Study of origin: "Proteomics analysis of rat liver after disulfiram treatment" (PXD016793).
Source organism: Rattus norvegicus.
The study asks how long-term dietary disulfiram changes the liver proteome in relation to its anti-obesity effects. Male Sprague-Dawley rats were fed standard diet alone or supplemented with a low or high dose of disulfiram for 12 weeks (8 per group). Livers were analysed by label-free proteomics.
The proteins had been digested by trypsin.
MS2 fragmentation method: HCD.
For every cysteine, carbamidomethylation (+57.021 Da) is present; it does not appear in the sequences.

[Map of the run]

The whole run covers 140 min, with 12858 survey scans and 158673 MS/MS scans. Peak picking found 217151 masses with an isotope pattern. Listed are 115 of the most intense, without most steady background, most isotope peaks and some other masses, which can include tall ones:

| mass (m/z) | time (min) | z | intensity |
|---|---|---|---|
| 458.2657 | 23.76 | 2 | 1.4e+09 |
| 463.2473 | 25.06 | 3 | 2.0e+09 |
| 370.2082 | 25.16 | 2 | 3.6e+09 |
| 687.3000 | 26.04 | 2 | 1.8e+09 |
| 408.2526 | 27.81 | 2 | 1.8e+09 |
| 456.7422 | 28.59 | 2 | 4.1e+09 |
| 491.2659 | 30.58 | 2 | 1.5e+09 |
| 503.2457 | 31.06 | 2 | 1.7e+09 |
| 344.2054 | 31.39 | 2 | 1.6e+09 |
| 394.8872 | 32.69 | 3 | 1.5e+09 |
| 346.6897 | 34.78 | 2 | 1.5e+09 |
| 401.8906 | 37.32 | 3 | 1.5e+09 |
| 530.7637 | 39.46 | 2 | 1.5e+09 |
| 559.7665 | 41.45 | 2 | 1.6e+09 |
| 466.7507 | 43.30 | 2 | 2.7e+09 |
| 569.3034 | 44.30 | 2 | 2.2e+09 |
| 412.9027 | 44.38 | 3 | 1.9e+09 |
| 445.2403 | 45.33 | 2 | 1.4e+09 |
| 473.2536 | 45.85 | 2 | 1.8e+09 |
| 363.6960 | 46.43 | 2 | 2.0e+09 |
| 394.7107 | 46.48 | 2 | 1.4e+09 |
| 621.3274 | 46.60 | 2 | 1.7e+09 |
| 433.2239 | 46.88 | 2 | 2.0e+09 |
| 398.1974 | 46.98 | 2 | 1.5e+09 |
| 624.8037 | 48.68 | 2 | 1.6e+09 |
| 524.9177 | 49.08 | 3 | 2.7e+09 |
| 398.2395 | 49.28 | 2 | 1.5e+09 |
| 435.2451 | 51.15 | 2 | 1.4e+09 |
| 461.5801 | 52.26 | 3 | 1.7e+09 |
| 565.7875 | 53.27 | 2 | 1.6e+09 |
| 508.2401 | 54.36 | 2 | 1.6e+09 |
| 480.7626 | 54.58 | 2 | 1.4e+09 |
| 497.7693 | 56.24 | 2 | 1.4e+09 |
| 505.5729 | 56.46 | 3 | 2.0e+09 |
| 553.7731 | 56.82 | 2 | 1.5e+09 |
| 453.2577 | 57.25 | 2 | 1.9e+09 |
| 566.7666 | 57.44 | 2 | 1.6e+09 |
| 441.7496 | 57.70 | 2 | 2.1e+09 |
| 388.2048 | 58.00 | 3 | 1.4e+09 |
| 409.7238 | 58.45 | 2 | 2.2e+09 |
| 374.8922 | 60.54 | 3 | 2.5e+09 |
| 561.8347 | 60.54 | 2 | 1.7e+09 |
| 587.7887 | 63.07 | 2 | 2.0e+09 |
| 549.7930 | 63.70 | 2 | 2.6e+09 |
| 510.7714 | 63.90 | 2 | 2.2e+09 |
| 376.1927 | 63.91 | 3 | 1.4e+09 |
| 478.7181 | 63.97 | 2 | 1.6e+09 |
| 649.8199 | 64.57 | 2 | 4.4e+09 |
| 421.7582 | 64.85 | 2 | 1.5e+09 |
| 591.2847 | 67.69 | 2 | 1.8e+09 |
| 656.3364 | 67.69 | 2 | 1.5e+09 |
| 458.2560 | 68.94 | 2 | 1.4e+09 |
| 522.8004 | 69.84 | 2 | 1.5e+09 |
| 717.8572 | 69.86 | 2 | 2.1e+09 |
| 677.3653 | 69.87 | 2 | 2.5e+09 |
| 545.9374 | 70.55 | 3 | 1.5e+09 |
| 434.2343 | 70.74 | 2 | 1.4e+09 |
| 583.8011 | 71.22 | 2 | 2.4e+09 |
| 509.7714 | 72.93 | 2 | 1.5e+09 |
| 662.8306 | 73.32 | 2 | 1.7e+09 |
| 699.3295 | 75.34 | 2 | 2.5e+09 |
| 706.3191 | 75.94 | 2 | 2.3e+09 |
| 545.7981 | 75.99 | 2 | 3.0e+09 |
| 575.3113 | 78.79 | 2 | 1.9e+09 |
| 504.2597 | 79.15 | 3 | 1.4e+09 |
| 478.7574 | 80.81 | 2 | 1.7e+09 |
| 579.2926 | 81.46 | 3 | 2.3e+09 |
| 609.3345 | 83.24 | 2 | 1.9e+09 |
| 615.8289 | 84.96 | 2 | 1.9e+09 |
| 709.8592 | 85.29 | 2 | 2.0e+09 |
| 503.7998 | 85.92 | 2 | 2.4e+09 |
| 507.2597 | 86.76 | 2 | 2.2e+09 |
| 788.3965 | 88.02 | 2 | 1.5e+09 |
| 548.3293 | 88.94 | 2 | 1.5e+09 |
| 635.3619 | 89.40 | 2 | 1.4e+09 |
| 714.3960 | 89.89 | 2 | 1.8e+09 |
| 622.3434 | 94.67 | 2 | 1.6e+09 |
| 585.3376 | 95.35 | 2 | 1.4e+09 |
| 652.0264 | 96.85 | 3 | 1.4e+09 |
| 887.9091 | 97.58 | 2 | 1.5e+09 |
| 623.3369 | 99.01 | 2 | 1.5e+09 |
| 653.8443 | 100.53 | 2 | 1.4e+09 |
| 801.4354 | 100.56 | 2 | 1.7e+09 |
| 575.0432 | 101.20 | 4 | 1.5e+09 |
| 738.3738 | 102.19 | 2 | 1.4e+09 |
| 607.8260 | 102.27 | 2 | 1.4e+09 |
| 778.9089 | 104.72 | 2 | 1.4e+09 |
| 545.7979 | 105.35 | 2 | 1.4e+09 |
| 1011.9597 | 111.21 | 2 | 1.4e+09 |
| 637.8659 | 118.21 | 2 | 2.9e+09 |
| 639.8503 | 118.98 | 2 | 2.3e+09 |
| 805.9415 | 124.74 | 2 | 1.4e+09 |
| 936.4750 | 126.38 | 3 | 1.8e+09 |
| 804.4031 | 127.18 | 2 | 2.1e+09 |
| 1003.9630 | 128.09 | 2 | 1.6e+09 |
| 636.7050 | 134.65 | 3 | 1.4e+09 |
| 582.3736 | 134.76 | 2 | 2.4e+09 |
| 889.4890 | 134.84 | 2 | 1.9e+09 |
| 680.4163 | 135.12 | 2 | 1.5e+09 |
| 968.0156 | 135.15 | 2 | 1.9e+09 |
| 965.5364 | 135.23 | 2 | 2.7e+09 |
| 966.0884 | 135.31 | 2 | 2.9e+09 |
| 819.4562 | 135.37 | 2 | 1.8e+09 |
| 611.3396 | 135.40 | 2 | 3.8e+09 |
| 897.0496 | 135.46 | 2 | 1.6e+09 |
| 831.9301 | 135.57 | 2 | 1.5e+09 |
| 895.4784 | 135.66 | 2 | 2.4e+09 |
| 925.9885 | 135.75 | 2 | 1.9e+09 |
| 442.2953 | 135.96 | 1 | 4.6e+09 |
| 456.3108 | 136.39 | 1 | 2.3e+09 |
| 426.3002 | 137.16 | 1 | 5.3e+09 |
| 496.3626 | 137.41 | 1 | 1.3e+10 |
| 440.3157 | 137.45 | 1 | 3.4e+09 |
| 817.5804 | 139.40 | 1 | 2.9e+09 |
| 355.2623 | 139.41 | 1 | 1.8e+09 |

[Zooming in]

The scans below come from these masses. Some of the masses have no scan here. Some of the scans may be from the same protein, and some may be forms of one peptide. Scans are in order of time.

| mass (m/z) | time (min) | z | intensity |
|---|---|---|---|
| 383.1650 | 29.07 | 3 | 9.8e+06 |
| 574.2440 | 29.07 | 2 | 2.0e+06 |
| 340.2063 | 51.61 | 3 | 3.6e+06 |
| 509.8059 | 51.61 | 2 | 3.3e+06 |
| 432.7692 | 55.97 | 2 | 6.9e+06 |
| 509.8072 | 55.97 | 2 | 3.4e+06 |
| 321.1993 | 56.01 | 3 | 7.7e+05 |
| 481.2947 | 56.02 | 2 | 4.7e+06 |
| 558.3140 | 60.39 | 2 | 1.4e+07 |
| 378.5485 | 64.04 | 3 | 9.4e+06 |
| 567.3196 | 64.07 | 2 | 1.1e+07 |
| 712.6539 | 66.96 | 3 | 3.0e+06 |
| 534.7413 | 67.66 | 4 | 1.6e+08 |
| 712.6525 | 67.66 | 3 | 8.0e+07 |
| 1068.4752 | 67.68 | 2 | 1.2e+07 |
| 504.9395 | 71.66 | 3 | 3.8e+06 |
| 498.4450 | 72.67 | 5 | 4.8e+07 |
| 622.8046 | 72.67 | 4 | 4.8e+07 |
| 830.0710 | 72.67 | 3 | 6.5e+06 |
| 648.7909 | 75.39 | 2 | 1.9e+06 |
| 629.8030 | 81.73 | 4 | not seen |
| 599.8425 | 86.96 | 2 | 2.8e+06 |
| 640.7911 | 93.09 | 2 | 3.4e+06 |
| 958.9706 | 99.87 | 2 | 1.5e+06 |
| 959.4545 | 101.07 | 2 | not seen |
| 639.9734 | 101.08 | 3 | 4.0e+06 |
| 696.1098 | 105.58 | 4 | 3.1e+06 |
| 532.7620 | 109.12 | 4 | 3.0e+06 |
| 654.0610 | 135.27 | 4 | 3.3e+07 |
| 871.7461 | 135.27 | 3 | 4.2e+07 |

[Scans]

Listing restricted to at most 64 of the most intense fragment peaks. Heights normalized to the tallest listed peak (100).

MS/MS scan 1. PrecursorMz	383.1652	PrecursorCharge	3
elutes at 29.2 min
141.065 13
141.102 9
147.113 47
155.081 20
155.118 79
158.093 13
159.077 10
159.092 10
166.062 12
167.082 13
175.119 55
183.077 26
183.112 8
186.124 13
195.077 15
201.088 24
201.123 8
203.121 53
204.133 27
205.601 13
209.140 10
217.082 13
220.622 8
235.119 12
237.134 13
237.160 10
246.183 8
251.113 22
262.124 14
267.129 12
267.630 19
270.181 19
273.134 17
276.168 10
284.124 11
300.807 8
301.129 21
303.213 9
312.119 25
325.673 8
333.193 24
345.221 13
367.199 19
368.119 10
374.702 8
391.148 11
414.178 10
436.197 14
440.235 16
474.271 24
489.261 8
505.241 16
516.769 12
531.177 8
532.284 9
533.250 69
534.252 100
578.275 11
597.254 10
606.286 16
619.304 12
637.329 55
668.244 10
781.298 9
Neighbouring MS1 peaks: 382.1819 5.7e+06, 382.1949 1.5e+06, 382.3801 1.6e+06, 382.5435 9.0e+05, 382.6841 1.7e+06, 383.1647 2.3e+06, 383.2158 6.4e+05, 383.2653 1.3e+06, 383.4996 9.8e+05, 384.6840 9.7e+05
Fragment annotation: 147.113 = y1 | 186.124 = y2-H2O | 204.133 = y2 | 251.113 = b2 | 367.199 = y3 | 391.148 = b6++ | 414.178 = b3 | 597.254 = y5 | 781.298 = b6
Match: [Acetyl]-AHYHDDYGK
Estimated confidence: 90%
Next best: -

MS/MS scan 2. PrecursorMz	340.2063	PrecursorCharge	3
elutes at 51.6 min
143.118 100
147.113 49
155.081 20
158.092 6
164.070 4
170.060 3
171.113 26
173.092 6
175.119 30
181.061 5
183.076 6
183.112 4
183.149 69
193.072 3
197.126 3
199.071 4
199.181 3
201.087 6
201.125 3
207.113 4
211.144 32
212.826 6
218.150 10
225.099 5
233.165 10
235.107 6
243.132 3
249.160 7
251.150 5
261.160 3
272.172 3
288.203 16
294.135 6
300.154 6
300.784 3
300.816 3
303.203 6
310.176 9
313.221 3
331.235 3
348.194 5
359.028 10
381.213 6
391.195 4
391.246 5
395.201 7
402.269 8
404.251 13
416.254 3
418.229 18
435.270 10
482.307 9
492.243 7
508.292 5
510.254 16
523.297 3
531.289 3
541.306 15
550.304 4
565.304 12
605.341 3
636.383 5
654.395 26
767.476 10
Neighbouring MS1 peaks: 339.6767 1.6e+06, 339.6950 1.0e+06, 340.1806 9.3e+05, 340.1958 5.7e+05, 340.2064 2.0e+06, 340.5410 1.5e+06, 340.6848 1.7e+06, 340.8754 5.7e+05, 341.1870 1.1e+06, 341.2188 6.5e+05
Fragment annotation: 147.113 = y1 | 155.081 = b2 | 404.251 = y4 | 523.297 = y5-H2O | 541.306 = y5 | 636.383 = y6-H2O | 654.395 = y6 | 767.476 = y7
Match: GPPIIHSGIK
Estimated confidence: 99%
Next best: -

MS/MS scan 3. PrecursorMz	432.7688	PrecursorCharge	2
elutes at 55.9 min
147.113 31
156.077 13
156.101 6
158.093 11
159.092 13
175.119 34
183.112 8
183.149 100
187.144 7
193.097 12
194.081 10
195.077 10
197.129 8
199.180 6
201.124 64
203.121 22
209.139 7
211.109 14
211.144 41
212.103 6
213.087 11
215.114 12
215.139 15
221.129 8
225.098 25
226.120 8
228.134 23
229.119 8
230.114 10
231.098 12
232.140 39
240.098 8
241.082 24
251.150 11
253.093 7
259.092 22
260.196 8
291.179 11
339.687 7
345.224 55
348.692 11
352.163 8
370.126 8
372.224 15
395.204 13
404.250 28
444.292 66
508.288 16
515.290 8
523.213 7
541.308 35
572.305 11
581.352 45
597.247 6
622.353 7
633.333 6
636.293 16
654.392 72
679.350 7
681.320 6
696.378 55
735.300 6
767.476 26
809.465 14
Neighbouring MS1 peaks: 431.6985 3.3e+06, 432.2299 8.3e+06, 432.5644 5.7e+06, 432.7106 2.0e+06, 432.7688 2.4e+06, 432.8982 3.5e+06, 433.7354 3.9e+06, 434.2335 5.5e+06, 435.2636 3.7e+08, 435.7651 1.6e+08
Relative to scan 2, this peptide measures about 154.07 Da lighter. Recurring here: scan 2's y1, y4, y5, y6 and y7.
Fragment annotation: 147.113 = y1 | 183.149 = a2 | 211.144 = b2 | 260.196 = y2 | 395.204 = int. IHSG | 404.250 = y4 | 541.308 = y5 | 654.392 = y6 | 767.476 = y7
Match: PIIHSGIK
Estimated confidence: 99%
Next best: -

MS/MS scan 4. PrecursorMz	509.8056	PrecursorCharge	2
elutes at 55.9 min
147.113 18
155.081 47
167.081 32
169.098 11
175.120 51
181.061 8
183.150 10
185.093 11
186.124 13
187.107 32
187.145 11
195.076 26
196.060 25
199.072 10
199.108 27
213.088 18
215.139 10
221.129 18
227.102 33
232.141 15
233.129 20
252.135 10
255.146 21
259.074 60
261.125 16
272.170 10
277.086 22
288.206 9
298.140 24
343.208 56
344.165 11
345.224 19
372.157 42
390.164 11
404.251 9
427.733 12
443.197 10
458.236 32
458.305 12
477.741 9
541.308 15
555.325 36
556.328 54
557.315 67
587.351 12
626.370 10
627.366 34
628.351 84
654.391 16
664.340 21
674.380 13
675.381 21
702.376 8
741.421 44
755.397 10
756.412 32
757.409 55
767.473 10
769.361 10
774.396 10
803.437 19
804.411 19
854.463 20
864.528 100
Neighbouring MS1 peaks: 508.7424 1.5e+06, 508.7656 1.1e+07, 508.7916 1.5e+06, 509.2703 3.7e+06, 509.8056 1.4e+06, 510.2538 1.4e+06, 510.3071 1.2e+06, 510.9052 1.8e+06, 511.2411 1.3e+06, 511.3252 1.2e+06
Same neutral mass as scan 2, at another charge, but 4 min later. Shared peaks include scan 2's b2, y1, y4, y5, y6 and y7.
Fragment annotation: 147.113 = y1 | 155.081 = b2 | 252.135 = b3 | 404.251 = y4 | 541.308 = y5 | 654.391 = y6 | 767.473 = y7 | 864.528 = y8
Match: GPPIIHSGIK
Estimated confidence: 90%
Next best: -

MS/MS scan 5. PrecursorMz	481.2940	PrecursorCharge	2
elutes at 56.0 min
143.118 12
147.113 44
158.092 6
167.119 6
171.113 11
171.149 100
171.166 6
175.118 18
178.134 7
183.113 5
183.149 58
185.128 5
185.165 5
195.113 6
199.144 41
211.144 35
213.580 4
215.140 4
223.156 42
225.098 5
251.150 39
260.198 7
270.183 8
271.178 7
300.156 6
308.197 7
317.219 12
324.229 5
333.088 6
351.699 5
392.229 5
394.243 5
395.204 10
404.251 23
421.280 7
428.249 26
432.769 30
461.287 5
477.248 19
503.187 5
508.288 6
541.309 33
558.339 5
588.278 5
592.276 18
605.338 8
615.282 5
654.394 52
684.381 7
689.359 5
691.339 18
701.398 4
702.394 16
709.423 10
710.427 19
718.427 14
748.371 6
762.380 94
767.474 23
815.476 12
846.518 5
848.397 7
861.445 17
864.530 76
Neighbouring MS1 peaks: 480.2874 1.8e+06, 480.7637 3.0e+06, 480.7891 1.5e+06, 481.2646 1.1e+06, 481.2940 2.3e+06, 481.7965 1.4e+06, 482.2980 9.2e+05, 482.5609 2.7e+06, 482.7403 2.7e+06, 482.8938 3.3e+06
Against scan 4, this peptide measures about 57.02 Da lighter. Shared peaks include that scan's y1, y4, y5, y6, y7 and y8. Shifted by that mass: that scan's b3 to 195.113 (b2 here).
Fragment annotation: 147.113 = y1 | 167.119 = a2 | 195.113 = b2 | 260.198 = y2 | 308.197 = b3 | 317.219 = y3 | 324.229 = int. PII | 351.699 = b7++ | 395.204 = int. IHSG | 404.251 = y4 | 421.280 = b4 | 432.769 = y8++ | 461.287 = int. PIIH | 541.309 = y5 | 558.339 = b5 | 605.338 = int. PIIHSG | 654.394 = y6 | 684.381 = b7-H2O | 702.394 = b7 | 767.474 = y7 | 815.476 = b8 | 846.518 = y8-H2O | 864.530 = y8
Match: PPIIHSGIK
Estimated confidence: 99%
Next best: -

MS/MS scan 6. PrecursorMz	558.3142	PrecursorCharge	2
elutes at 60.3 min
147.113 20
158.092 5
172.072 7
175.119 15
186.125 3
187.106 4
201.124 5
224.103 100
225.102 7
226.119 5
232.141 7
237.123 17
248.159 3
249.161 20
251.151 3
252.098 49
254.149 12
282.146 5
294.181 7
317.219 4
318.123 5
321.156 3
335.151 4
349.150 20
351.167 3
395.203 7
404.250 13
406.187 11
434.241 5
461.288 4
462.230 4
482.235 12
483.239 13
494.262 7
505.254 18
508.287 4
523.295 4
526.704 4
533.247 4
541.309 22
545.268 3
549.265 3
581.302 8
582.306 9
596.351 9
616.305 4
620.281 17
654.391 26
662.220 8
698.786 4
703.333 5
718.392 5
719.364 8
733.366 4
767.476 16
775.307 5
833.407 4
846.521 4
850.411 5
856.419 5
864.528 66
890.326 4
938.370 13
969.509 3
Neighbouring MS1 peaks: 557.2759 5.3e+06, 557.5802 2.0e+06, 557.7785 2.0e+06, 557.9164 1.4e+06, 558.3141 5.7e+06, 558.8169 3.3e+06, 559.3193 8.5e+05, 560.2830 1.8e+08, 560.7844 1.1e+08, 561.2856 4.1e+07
Compared with scan 2, the neutral mass is about 97.02 Da heavier. Shared peaks include that scan's y1, y4, y5, y6 and y7. Shifted by that mass: scan 2's b2 to 252.098 (b3 here).
Fragment annotation: 147.113 = y1 | 224.103 = a3 | 251.151 = int. IH | 252.098 = b3 | 317.219 = y3 | 321.156 = a4 | 349.150 = b4 | 395.203 = int. IHSG | 404.250 = y4 | 434.241 = a5 | 461.288 = int. PIIH | 462.230 = b5 | 523.295 = y5-H2O | 541.309 = y5 | 654.391 = y6 | 767.476 = y7 | 846.521 = y8-H2O | 864.528 = y8 | 969.509 = b10
Match: N[Ammonia-loss]GPPIIHSGIK
Estimated confidence: 55%
Next best: -

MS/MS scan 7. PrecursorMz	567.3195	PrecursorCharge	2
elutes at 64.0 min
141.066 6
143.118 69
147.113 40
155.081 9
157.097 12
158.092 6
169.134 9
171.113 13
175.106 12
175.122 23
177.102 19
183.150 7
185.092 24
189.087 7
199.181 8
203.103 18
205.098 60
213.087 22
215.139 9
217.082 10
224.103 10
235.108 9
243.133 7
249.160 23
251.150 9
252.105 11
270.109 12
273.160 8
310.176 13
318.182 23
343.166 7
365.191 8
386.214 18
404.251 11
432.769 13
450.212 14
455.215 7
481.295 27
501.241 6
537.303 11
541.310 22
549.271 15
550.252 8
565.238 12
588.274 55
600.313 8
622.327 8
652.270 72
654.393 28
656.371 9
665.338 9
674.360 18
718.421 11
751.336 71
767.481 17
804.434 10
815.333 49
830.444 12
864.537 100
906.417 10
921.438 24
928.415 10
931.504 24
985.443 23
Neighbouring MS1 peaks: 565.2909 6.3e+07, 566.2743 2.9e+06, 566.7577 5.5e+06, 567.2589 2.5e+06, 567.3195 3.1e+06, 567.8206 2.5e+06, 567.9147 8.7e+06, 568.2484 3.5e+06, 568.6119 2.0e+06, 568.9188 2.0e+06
Against scan 2, the neutral mass is about 115.03 Da heavier. Recurring here: scan 2's y1, y4, y5, y6 and y7. Moved by the same mass: scan 2's b2 to 270.109 (b3 here).
Fragment annotation: 147.113 = y1 | 270.109 = b3 | 404.251 = y4 | 432.769 = y8++ | 481.295 = y9++ | 541.310 = y5 | 654.393 = y6 | 767.481 = y7 | 864.537 = y8
Match: N[Deamidated]GPPIIHSGIK
Estimated confidence: 98%
Next best: -

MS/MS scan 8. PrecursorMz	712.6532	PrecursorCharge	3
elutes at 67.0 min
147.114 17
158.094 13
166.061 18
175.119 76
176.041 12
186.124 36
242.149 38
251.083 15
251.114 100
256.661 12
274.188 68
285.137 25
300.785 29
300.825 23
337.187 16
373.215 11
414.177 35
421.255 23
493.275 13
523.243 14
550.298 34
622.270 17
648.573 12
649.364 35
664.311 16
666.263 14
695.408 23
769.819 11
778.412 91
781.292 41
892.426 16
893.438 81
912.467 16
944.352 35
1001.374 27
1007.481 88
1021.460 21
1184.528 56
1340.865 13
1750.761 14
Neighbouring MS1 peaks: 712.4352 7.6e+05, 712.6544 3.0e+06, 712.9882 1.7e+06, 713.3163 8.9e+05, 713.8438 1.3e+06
Relative to scan 1, this peptide measures about 988.46 Da heavier. Recurring here: scan 1's b2, b3 and b6.
Fragment annotation: 158.094 = y1-NH3 | 175.119 = y1 | 186.124 = int. GK | 251.114 = b2 | 274.188 = y2 | 414.177 = b3 | 421.255 = y3 | 550.298 = y4 | 649.364 = y5 | 666.263 = b5 | 778.412 = y6 | 781.292 = b6 | 893.438 = y7 | 944.352 = b7 | 1001.374 = b8 | 1007.481 = y8
Match: [Acetyl]-AHYHDDYGKNDEVEFVR
Estimated confidence: 99%
Next best: -

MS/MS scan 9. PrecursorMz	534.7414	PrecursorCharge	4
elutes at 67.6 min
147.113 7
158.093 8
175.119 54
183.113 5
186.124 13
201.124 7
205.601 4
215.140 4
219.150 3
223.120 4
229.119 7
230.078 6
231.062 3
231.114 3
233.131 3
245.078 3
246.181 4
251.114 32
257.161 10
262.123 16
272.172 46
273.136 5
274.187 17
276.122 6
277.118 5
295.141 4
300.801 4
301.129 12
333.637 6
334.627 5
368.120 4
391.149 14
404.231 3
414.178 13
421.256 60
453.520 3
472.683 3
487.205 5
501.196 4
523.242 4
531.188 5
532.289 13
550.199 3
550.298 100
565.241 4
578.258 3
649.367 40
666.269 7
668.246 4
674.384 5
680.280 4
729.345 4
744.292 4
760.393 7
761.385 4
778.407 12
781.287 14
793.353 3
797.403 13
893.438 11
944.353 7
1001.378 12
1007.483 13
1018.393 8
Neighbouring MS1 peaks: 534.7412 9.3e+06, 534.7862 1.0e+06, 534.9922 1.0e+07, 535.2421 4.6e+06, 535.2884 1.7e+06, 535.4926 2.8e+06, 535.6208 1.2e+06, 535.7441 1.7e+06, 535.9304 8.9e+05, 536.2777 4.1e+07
Same neutral mass as scan 8, at another charge. Recurring here: scan 8's y1, y2, y3, y4, y5, y6, y7 and y8.
Fragment annotation: 158.093 = y1-NH3 | 175.119 = y1 | 186.124 = int. GK | 201.124 = int. EV-CO | 223.120 = a2 | 229.119 = int. EV | 230.078 = int. ND | 231.062 = int. DD | 245.078 = int. DE | 251.114 = b2 | 257.161 = y2-NH3 | 273.136 = int. HY-CO | 274.187 = y2 | 276.122 = b4++ | 277.118 = int. EF | 301.129 = int. HY | 333.637 = b5++ | 368.120 = int. HDD | 391.149 = b6++ | 404.231 = y3-NH3 | 414.178 = b3 | 421.256 = y3 | 453.520 = b11+++ | 472.683 = b7++ | 501.196 = b8++ | 531.188 = int. YHDD | 532.289 = y4-H2O | 550.298 = y4 | 565.241 = b9++ | 649.367 = y5 | 666.269 = b5 | 744.292 = b12++ | 760.393 = y6-H2O | 761.385 = y6-NH3 | 778.407 = y6 | 781.287 = b6 | 793.353 = y13++ | 893.438 = y7 | 944.353 = b7 | 1001.378 = b8 | 1007.483 = y8
Match: [Acetyl]-AHYHDDYGKNDEVEFVR
Estimated confidence: 99%
Next best: -

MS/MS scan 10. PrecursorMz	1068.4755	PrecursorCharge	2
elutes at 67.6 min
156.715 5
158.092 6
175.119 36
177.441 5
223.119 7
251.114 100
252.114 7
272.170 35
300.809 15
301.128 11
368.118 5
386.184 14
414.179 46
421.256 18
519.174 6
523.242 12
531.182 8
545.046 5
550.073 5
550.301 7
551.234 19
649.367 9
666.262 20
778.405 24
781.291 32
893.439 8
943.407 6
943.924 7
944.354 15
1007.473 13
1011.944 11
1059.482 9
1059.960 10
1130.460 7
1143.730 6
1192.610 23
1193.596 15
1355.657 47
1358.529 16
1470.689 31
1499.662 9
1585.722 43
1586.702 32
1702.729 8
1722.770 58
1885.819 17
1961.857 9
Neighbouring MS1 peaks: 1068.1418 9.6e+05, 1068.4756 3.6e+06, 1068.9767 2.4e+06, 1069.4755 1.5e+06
The same neutral mass as scan 9, in a different charge state and at about the same time. Recurring here: that scan's b7, y1, y3, y4, y5, y6, y7 and y8.
Fragment annotation: 158.092 = y1-NH3 | 175.119 = y1 | 223.119 = a2 | 251.114 = b2 | 301.128 = int. HY | 368.118 = int. HDD | 386.184 = a3 | 414.179 = b3 | 421.256 = y3 | 523.242 = a4 | 531.182 = int. YHDD | 550.301 = y4 | 551.234 = b4 | 649.367 = y5 | 666.262 = b5 | 778.405 = y6 | 781.291 = b6 | 893.439 = y7 | 943.407 = y15++ | 944.354 = b7 | 1007.473 = y8 | 1011.944 = y16++ | 1059.482 = parent-H2O++ | 1059.960 = parent-NH3++ | 1192.610 = y10 | 1355.657 = y11 | 1358.529 = b11 | 1470.689 = y12 | 1585.722 = y13 | 1722.770 = y14 | 1885.819 = y15 | 1961.857 = b16
Match: [Acetyl]-AHYHDDYGKNDEVEFVR
Estimated confidence: 99%
Next best: -

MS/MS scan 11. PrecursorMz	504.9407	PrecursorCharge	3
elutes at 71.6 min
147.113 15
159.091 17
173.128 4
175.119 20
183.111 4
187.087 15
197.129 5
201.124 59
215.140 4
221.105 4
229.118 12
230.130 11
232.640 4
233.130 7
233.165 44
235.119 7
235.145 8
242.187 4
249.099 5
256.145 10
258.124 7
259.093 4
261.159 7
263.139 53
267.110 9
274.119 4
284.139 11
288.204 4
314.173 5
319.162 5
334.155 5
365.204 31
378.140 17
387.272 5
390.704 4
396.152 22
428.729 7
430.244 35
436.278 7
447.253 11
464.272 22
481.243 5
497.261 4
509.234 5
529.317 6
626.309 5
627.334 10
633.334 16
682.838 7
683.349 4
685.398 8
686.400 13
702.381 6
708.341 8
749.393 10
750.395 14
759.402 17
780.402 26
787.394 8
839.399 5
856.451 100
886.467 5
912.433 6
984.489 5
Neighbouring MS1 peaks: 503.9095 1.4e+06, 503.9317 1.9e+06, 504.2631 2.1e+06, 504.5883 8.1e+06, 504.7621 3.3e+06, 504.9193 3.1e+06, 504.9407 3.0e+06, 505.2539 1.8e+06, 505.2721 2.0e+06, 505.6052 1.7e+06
Fragment annotation: 147.113 = y1 | 159.091 = immonium W | 232.640 = b4++ | 314.173 = b5++ | 365.204 = b3 | 430.244 = y3 | 436.278 = a4 | 464.272 = b4 | 529.317 = y4 | 627.334 = b5 | 787.394 = y6 | 886.467 = y7 | 984.489 = b8
Match: RAHVYVEEVPWK
Estimated confidence: 90%
Next best: -

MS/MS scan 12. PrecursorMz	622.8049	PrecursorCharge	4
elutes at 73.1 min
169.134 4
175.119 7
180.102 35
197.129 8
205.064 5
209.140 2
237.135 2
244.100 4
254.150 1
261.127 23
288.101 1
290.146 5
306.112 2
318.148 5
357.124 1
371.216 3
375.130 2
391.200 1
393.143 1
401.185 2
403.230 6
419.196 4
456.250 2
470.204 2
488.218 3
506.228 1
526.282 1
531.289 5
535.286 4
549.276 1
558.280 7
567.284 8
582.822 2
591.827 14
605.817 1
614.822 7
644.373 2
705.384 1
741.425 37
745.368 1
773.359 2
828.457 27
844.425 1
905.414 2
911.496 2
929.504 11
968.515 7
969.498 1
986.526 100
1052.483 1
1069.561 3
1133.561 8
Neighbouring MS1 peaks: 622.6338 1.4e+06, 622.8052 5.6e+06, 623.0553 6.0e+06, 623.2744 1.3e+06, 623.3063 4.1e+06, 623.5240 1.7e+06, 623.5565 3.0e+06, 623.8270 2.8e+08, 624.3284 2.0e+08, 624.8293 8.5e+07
Fragment annotation: 175.119 = y1 | 209.140 = a2 | 237.135 = b2 | 531.289 = y4 | 705.384 = b6 | 773.359 = y13++ | 905.414 = y7 | 1052.483 = y8
Match: HVHAFIHTPTGTHFCDVEQVR
Estimated confidence: 90%
Next best: -

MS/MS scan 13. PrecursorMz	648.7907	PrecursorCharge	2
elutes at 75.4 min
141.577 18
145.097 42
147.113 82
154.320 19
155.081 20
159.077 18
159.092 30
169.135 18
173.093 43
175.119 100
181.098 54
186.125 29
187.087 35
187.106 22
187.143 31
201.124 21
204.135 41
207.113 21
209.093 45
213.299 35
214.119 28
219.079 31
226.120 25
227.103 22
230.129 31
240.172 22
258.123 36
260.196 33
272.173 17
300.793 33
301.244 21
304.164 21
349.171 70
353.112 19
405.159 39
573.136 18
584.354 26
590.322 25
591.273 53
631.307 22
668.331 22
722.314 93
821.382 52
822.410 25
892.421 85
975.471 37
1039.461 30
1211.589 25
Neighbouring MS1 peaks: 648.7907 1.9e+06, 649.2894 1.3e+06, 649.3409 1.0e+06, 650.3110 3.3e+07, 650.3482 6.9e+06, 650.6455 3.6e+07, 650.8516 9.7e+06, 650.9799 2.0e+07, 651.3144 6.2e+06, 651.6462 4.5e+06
Fragment annotation: 159.092 = immonium W | 175.119 = y1 | 230.129 = a2 | 258.123 = b2 | 304.164 = y2 | 405.159 = b3 | 591.273 = y5 | 722.314 = y6 | 821.382 = y7 | 892.421 = y8 | 1039.461 = y9
Match: AWM[Oxidation]AVMSEAER
Estimated confidence: 99%
Next best: -

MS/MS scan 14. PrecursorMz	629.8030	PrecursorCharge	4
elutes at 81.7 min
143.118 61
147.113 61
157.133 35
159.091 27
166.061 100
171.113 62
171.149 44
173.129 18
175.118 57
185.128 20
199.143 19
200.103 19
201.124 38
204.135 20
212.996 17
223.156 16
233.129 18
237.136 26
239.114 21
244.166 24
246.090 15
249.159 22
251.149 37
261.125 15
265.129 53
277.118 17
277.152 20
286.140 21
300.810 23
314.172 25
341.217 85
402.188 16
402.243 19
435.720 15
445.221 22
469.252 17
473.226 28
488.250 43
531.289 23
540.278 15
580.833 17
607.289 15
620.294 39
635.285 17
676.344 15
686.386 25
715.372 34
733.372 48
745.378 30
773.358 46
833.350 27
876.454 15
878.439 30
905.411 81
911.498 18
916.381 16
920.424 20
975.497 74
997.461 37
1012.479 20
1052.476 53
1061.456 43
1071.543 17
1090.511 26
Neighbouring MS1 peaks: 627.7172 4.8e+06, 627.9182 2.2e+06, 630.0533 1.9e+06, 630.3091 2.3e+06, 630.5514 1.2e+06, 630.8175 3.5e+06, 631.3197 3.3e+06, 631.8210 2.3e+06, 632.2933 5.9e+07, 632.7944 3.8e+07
Against scan 12, the neutral mass is about 27.99 Da heavier. Recurring here: scan 12's y1, y4, y7, y8 and y13++. Moved by the same mass: that scan's b2 to 265.129, b6 to 733.372.
Fragment annotation: 166.061 = b1 | 175.118 = y1 | 237.136 = a2 | 265.129 = b2 | 402.188 = b3 | 402.243 = y3 | 435.720 = b7++ | 469.252 = int. HAFI | 473.226 = b4 | 531.289 = y4 | 620.294 = b5 | 715.372 = b6-H2O | 733.372 = b6 | 745.378 = y6 | 773.358 = y13++ | 905.411 = y7 | 1052.476 = y8
Match: [Formyl]-HVHAFIHTPTGTHFCDVEQVR
Estimated confidence: 90%
Next best: -

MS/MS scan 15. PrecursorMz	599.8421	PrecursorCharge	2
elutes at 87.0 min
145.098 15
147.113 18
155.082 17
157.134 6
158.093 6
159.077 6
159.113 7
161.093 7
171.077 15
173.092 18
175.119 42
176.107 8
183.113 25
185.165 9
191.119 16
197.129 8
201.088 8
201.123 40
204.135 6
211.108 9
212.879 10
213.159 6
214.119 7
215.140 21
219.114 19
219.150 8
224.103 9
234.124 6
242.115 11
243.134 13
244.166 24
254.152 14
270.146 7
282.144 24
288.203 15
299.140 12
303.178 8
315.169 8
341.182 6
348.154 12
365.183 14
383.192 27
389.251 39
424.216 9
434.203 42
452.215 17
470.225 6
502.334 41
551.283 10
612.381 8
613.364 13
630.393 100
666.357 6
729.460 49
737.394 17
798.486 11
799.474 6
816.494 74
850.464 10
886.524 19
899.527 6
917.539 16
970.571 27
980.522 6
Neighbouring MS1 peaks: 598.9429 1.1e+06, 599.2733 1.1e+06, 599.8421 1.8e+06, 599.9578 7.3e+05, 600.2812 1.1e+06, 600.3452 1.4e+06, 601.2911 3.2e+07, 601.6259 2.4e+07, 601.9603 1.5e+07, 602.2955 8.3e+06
Fragment annotation: 145.098 = int. AT-CO | 155.082 = int. AT-H2O | 158.093 = y1-NH3 | 173.092 = int. AT | 175.119 = y1 | 183.113 = a2 | 197.129 = int. LT-H2O | 211.108 = b2 | 215.140 = int. LT | 254.152 = a3 | 282.144 = b3 | 288.203 = y2 | 315.169 = int. SVQ | 365.183 = b4-H2O | 383.192 = b4 | 389.251 = y3 | 452.215 = b5-H2O | 470.225 = b5 | 502.334 = y4 | 551.283 = b6-H2O | 612.381 = y5-H2O | 613.364 = y5-NH3 | 630.393 = y5 | 729.460 = y6 | 798.486 = y7-H2O | 799.474 = y7-NH3 | 816.494 = y7 | 899.527 = y8-H2O | 917.539 = y8 | 970.571 = y9-H2O
Match: E[Dehydrated]VATSVQLTLR
Estimated confidence: 45%
Next best: EVAT[Dehydrated]SVQLTLR (30%)

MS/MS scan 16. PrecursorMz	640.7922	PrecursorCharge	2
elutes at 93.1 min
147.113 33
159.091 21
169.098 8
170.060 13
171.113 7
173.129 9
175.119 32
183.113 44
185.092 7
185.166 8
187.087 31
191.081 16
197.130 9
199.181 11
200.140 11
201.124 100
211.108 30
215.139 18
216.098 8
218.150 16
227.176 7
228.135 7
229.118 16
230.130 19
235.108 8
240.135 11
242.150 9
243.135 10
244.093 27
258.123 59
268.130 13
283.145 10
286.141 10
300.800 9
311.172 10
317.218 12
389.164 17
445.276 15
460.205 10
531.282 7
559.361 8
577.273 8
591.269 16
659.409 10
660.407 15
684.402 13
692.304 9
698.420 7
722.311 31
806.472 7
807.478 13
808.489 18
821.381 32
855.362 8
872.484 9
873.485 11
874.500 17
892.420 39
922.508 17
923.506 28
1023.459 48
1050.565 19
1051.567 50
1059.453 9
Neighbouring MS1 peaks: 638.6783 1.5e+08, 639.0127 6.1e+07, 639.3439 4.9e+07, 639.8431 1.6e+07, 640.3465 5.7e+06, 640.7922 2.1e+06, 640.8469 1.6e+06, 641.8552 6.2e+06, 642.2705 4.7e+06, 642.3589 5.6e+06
Compared with scan 13, the neutral mass is about 16.00 Da lighter. Shared peaks include scan 13's b2, y1, y5, y6, y7 and y8. Moved by the same mass: that scan's b3 to 389.164, y9 to 1023.459.
Fragment annotation: 159.091 = immonium W | 175.119 = y1 | 230.130 = a2 | 258.123 = b2 | 389.164 = b3 | 460.205 = b4 | 591.269 = y5 | 722.311 = y6 | 821.381 = y7 | 892.420 = y8 | 1023.459 = y9
Match: AWMAVMSEAER
Estimated confidence: 99%
Next best: -
Likely interfering peptide: EVGADFTIQVAK, 2+, precursor 639.34. Ions: 147.113 = y1 | 218.150 = y2 | 229.118 = b2 | 286.141 = b3 | 317.218 = y3 | 445.276 = y4 | 659.409 = y6 | 806.472 = y7

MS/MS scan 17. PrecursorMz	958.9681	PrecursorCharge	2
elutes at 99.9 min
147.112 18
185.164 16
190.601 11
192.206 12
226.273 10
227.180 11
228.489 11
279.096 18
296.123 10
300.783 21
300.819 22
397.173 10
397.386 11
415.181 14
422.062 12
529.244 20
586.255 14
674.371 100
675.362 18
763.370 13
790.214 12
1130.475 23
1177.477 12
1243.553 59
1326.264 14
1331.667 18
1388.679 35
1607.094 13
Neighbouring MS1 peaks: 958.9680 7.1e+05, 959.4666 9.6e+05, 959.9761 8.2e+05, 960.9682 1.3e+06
Fragment annotation: 147.112 = y1 | 279.096 = b2 | 415.181 = int. PTDT | 529.244 = b4 | 586.255 = b5 | 674.371 = y6 | 763.370 = y14++ | 1130.475 = b10 | 1243.553 = b11 | 1331.667 = y12 | 1388.679 = y13
Match: DYLHGDNSDIIPTDTIK
Estimated confidence: 90%
Next best: -

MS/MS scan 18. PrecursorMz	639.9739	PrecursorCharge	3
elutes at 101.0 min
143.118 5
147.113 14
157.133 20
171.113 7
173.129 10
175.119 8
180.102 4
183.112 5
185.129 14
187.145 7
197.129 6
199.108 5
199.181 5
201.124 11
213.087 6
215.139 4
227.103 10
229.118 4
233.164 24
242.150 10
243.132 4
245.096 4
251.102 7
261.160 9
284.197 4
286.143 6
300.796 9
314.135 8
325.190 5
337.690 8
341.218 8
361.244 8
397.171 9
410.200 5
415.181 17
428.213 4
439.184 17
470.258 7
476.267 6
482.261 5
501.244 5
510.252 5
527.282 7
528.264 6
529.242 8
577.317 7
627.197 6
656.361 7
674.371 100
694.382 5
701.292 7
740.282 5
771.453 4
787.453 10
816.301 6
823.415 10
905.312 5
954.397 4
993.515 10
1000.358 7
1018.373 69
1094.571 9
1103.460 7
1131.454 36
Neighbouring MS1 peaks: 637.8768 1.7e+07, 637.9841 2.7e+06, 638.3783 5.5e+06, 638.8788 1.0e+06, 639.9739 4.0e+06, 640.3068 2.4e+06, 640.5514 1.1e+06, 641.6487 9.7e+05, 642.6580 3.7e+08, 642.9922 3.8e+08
Relative to scan 17, the neutral mass is about 0.98 Da heavier. The peaks in common include scan 17's b4, y1 and y6. Moved by the same mass: scan 17's b10 to 1131.454.
Fragment annotation: 147.113 = y1 | 171.113 = int. PT-CO | 187.145 = int. TI-CO | 197.129 = int. TI-H2O | 199.108 = int. PT | 201.124 = int. DI-CO | 215.139 = int. TI | 229.118 = int. DI | 251.102 = a2 | 314.135 = int. PTD | 337.690 = y6++ | 361.244 = y3 | 415.181 = int. PTDT | 476.267 = y4 | 501.244 = a4 | 528.264 = int. PTDTI | 529.242 = b4 | 577.317 = y5 | 656.361 = y6-H2O | 674.371 = y6 | 701.292 = b6 | 787.453 = y7 | 1000.358 = b9-H2O | 1018.373 = b9 | 1103.460 = a10 | 1131.454 = b10
Match: DYLHGDN[Deamidated]SDIIPTDTIK
Estimated confidence: 98%
Next best: -

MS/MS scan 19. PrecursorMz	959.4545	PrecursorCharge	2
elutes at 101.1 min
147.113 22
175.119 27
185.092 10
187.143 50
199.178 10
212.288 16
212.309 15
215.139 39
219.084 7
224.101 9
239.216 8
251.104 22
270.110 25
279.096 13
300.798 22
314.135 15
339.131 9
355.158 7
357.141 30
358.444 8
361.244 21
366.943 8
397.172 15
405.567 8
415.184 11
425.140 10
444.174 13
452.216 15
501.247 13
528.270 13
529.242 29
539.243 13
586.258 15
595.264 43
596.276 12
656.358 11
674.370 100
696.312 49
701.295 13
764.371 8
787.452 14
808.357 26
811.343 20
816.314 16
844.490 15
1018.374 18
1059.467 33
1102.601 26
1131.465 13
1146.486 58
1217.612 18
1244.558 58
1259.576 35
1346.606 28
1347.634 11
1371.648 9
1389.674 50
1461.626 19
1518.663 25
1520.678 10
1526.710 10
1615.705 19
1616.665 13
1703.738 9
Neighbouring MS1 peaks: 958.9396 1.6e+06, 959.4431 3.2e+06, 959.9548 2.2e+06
Same neutral mass as scan 18, in a different charge state and at about the same time. The peaks in common include that scan's b4, b6, b9, b10, y1, y3, y6 and y7.
Fragment annotation: 147.113 = y1 | 251.104 = a2 | 279.096 = b2 | 314.135 = int. PTD | 361.244 = y3 | 415.184 = int. PTDT | 425.140 = int. HGDN[Deamidated] | 501.247 = a4 | 528.270 = int. PTDTI | 529.242 = b4 | 586.258 = b5 | 656.358 = y6-H2O | 674.370 = y6 | 701.295 = b6 | 787.452 = y7 | 816.314 = b7 | 1018.374 = b9 | 1102.601 = y10 | 1131.465 = b10 | 1217.612 = y11 | 1244.558 = b11 | 1371.648 = y13-H2O | 1389.674 = y13 | 1526.710 = y14
Match: DYLHGDN[Deamidated]SDIIPTDTIK
Estimated confidence: 99%
Next best: -

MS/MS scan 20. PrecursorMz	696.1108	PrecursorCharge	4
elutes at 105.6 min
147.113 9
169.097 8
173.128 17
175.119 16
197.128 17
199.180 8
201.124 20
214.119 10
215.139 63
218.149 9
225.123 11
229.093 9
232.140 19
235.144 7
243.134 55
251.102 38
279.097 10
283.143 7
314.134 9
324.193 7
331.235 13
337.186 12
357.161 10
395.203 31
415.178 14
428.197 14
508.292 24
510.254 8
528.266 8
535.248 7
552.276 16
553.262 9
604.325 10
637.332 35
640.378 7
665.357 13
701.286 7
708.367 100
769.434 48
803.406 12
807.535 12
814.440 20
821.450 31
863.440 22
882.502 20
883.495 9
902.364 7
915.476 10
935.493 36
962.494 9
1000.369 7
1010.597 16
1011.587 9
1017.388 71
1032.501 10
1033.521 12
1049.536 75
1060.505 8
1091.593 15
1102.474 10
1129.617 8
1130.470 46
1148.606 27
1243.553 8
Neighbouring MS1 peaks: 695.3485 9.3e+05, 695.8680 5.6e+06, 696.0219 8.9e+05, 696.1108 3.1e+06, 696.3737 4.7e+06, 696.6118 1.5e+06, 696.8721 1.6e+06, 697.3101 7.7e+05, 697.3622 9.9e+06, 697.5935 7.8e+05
Fragment annotation: 147.113 = y1 | 201.124 = y2-NH3 | 218.149 = y2 | 251.102 = a2 | 279.097 = b2 | 314.134 = int. PTD | 331.235 = y3 | 528.266 = int. PTDTI | 701.286 = b6 | 769.434 = y14++ | 882.502 = y8 | 902.364 = b8 | 1000.369 = b9-NH3 | 1010.597 = y9 | 1017.388 = b9 | 1102.474 = a10 | 1130.470 = b10 | 1243.553 = b11
Match: DYLHGDNSDIIPTDTIKN[Deamidated]TVHVLAK picked at isotope +1
Estimated confidence: 90%
Next best: -

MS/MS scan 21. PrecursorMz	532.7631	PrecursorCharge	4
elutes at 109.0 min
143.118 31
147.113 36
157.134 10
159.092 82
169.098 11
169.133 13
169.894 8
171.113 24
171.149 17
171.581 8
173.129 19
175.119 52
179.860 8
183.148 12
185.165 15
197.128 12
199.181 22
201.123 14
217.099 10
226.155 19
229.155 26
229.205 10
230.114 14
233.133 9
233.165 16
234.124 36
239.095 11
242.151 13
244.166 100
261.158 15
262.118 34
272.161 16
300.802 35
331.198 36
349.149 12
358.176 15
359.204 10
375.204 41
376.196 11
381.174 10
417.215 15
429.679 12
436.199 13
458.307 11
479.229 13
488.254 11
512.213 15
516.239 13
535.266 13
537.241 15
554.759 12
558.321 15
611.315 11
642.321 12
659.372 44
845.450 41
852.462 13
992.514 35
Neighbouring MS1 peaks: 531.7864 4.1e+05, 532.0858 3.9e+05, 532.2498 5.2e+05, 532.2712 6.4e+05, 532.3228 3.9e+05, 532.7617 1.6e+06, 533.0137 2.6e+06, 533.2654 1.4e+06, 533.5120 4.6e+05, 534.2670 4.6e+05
Fragment annotation: no assignments
Match: unknown

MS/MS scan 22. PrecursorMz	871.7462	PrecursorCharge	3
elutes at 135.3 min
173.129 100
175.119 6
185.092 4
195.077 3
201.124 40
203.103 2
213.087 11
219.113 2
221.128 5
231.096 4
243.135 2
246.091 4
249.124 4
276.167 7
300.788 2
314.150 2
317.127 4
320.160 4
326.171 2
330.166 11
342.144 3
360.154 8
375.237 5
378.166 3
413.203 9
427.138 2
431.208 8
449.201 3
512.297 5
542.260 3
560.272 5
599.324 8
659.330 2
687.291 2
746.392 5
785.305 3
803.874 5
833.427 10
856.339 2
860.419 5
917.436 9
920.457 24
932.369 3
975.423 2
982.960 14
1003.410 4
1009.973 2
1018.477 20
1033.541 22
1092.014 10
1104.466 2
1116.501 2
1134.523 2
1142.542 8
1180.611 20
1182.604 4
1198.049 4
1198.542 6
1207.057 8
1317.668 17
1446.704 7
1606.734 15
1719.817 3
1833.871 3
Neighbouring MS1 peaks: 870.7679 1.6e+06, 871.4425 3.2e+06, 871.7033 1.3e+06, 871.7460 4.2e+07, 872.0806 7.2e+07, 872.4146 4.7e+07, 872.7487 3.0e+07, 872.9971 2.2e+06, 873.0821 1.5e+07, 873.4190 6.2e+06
Fragment annotation: 173.129 = a2 | 175.119 = y1 | 201.124 = b2 | 203.103 = int. ET-CO | 213.087 = int. ET-H2O | 219.113 = int. FA | 221.128 = int. TF-CO | 231.096 = int. ET | 243.135 = int. IE | 246.091 = int. MN | 249.124 = int. TF | 276.167 = y2 | 317.127 = int. AMN | 320.160 = int. TFA | 330.166 = b3 | 360.154 = int. ETF-H2O | 375.237 = y3 | 378.166 = int. ETF | 413.203 = b4-H2O | 427.138 = int. CEH | 431.208 = b4 | 449.201 = int. ETFA | 512.297 = y4 | 560.272 = b5-H2O | 599.324 = y5 | 659.330 = y11++ | 746.392 = y6 | 803.874 = y13++ | 833.427 = y7 | 860.419 = y14++ | 917.436 = y15++ | 920.457 = y8 | 982.960 = y16++ | 1009.973 = y17-NH3++ | 1018.477 = y17++ | 1033.541 = y9 | 1092.014 = y18++ | 1142.542 = y19++ | 1180.611 = y10 | 1198.049 = y20-H2O++ | 1198.542 = y20-NH3++ | 1207.057 = y20++ | 1317.668 = y11 | 1446.704 = y12 | 1606.734 = y13 | 1719.817 = y14 | 1833.871 = y15
Match: SIETFAMNICEHFLSSFSHVTR
Estimated confidence: 99%
Next best: -

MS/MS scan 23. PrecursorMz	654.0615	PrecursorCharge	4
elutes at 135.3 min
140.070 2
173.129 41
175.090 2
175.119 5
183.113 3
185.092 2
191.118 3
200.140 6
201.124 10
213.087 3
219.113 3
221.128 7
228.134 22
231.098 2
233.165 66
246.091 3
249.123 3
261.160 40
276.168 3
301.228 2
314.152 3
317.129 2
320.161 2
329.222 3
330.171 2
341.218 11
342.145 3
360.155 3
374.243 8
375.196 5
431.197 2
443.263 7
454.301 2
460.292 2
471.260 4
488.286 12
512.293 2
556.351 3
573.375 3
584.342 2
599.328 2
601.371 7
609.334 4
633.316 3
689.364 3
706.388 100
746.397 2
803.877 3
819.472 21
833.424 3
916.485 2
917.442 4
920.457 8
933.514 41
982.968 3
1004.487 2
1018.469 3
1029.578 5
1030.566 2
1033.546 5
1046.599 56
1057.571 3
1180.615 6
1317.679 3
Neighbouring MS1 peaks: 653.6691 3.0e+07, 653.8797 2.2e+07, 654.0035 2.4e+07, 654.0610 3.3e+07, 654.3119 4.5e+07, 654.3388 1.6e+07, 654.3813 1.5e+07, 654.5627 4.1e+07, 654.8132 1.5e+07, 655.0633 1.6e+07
The same neutral mass as scan 22, at another charge and at about the same time. Recurring here: that scan's y7, y8, y9, y10, y11, y13++, y15++ and y16++.
Fragment annotation: 173.129 = a2 | 175.119 = y1 | 183.113 = b2-H2O | 201.124 = b2 | 276.168 = y2 | 330.171 = b3 | 512.293 = y4 | 599.328 = y5 | 746.397 = y6 | 803.877 = y13++ | 833.424 = y7 | 917.442 = y15++ | 920.457 = y8 | 982.968 = y16++ | 1033.546 = y9 | 1180.615 = y10 | 1317.679 = y11
Match: SIETFAMNICEHFLSSFSHVTR
Estimated confidence: 99%
Next best: -

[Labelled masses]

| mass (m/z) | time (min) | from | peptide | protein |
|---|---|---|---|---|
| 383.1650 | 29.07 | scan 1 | [Acetyl]-AHYHDDYGK | Uox |
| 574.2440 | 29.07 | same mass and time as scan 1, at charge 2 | [Acetyl]-AHYHDDYGK | Uox |
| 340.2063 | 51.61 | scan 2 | GPPIIHSGIK | Uox |
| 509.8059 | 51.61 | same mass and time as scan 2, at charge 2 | GPPIIHSGIK | Uox |
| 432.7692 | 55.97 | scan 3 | PIIHSGIK | Uox |
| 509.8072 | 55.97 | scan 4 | GPPIIHSGIK | Uox |
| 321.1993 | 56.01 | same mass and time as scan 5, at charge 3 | PPIIHSGIK | Uox |
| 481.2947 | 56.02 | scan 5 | PPIIHSGIK | Uox |
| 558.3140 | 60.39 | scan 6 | N[Ammonia-loss]GPPIIHSGIK (uncertain) | Uox, if the peptide is right |
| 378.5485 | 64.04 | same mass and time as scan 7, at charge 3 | N[Deamidated]GPPIIHSGIK | Uox |
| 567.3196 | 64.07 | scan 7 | N[Deamidated]GPPIIHSGIK | Uox |
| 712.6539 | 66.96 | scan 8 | [Acetyl]-AHYHDDYGKNDEVEFVR | Uox |
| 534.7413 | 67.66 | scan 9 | [Acetyl]-AHYHDDYGKNDEVEFVR | Uox |
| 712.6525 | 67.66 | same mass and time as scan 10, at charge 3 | [Acetyl]-AHYHDDYGKNDEVEFVR | Uox |
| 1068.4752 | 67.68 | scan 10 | [Acetyl]-AHYHDDYGKNDEVEFVR | Uox |
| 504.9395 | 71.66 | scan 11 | RAHVYVEEVPWK | Uox |
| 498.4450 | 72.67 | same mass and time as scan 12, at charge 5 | HVHAFIHTPTGTHFCDVEQVR | Uox |
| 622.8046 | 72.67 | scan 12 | HVHAFIHTPTGTHFCDVEQVR | Uox |
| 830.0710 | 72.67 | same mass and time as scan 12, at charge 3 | HVHAFIHTPTGTHFCDVEQVR | Uox |
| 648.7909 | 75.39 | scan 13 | AWM[Oxidation]AVMSEAER | Pacsin2 |
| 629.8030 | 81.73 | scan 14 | [Formyl]-HVHAFIHTPTGTHFCDVEQVR | Uox |
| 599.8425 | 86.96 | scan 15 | E[Dehydrated]VATSVQLTLR (only a guess) | Uox, if the peptide is right |
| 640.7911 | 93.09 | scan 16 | AWMAVMSEAER | Pacsin2 |
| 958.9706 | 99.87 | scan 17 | DYLHGDNSDIIPTDTIK | Uox |
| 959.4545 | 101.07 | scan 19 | DYLHGDN[Deamidated]SDIIPTDTIK | Uox |
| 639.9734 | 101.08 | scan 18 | DYLHGDN[Deamidated]SDIIPTDTIK | Uox |
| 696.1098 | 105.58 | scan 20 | DYLHGDNSDIIPTDTIKN[Deamidated]TVHVLAK picked at isotope +1 | Uox |
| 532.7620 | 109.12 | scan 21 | not assigned | - |
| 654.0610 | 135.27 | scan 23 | SIETFAMNICEHFLSSFSHVTR | Uox |
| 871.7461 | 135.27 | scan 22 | SIETFAMNICEHFLSSFSHVTR | Uox |

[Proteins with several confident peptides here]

- Scans 1, 2, 3, 4, 5, 7, 8, 9, 10, 11, 12, 14, 17, 18, 19, 20, 22 and 23: 11 peptides of Uricase (Uox, P09118). These scans cover residues 2-18, 56-80, 86-118 and 127-158 of its 303 residues. Scans 6 and 15 may belong here too.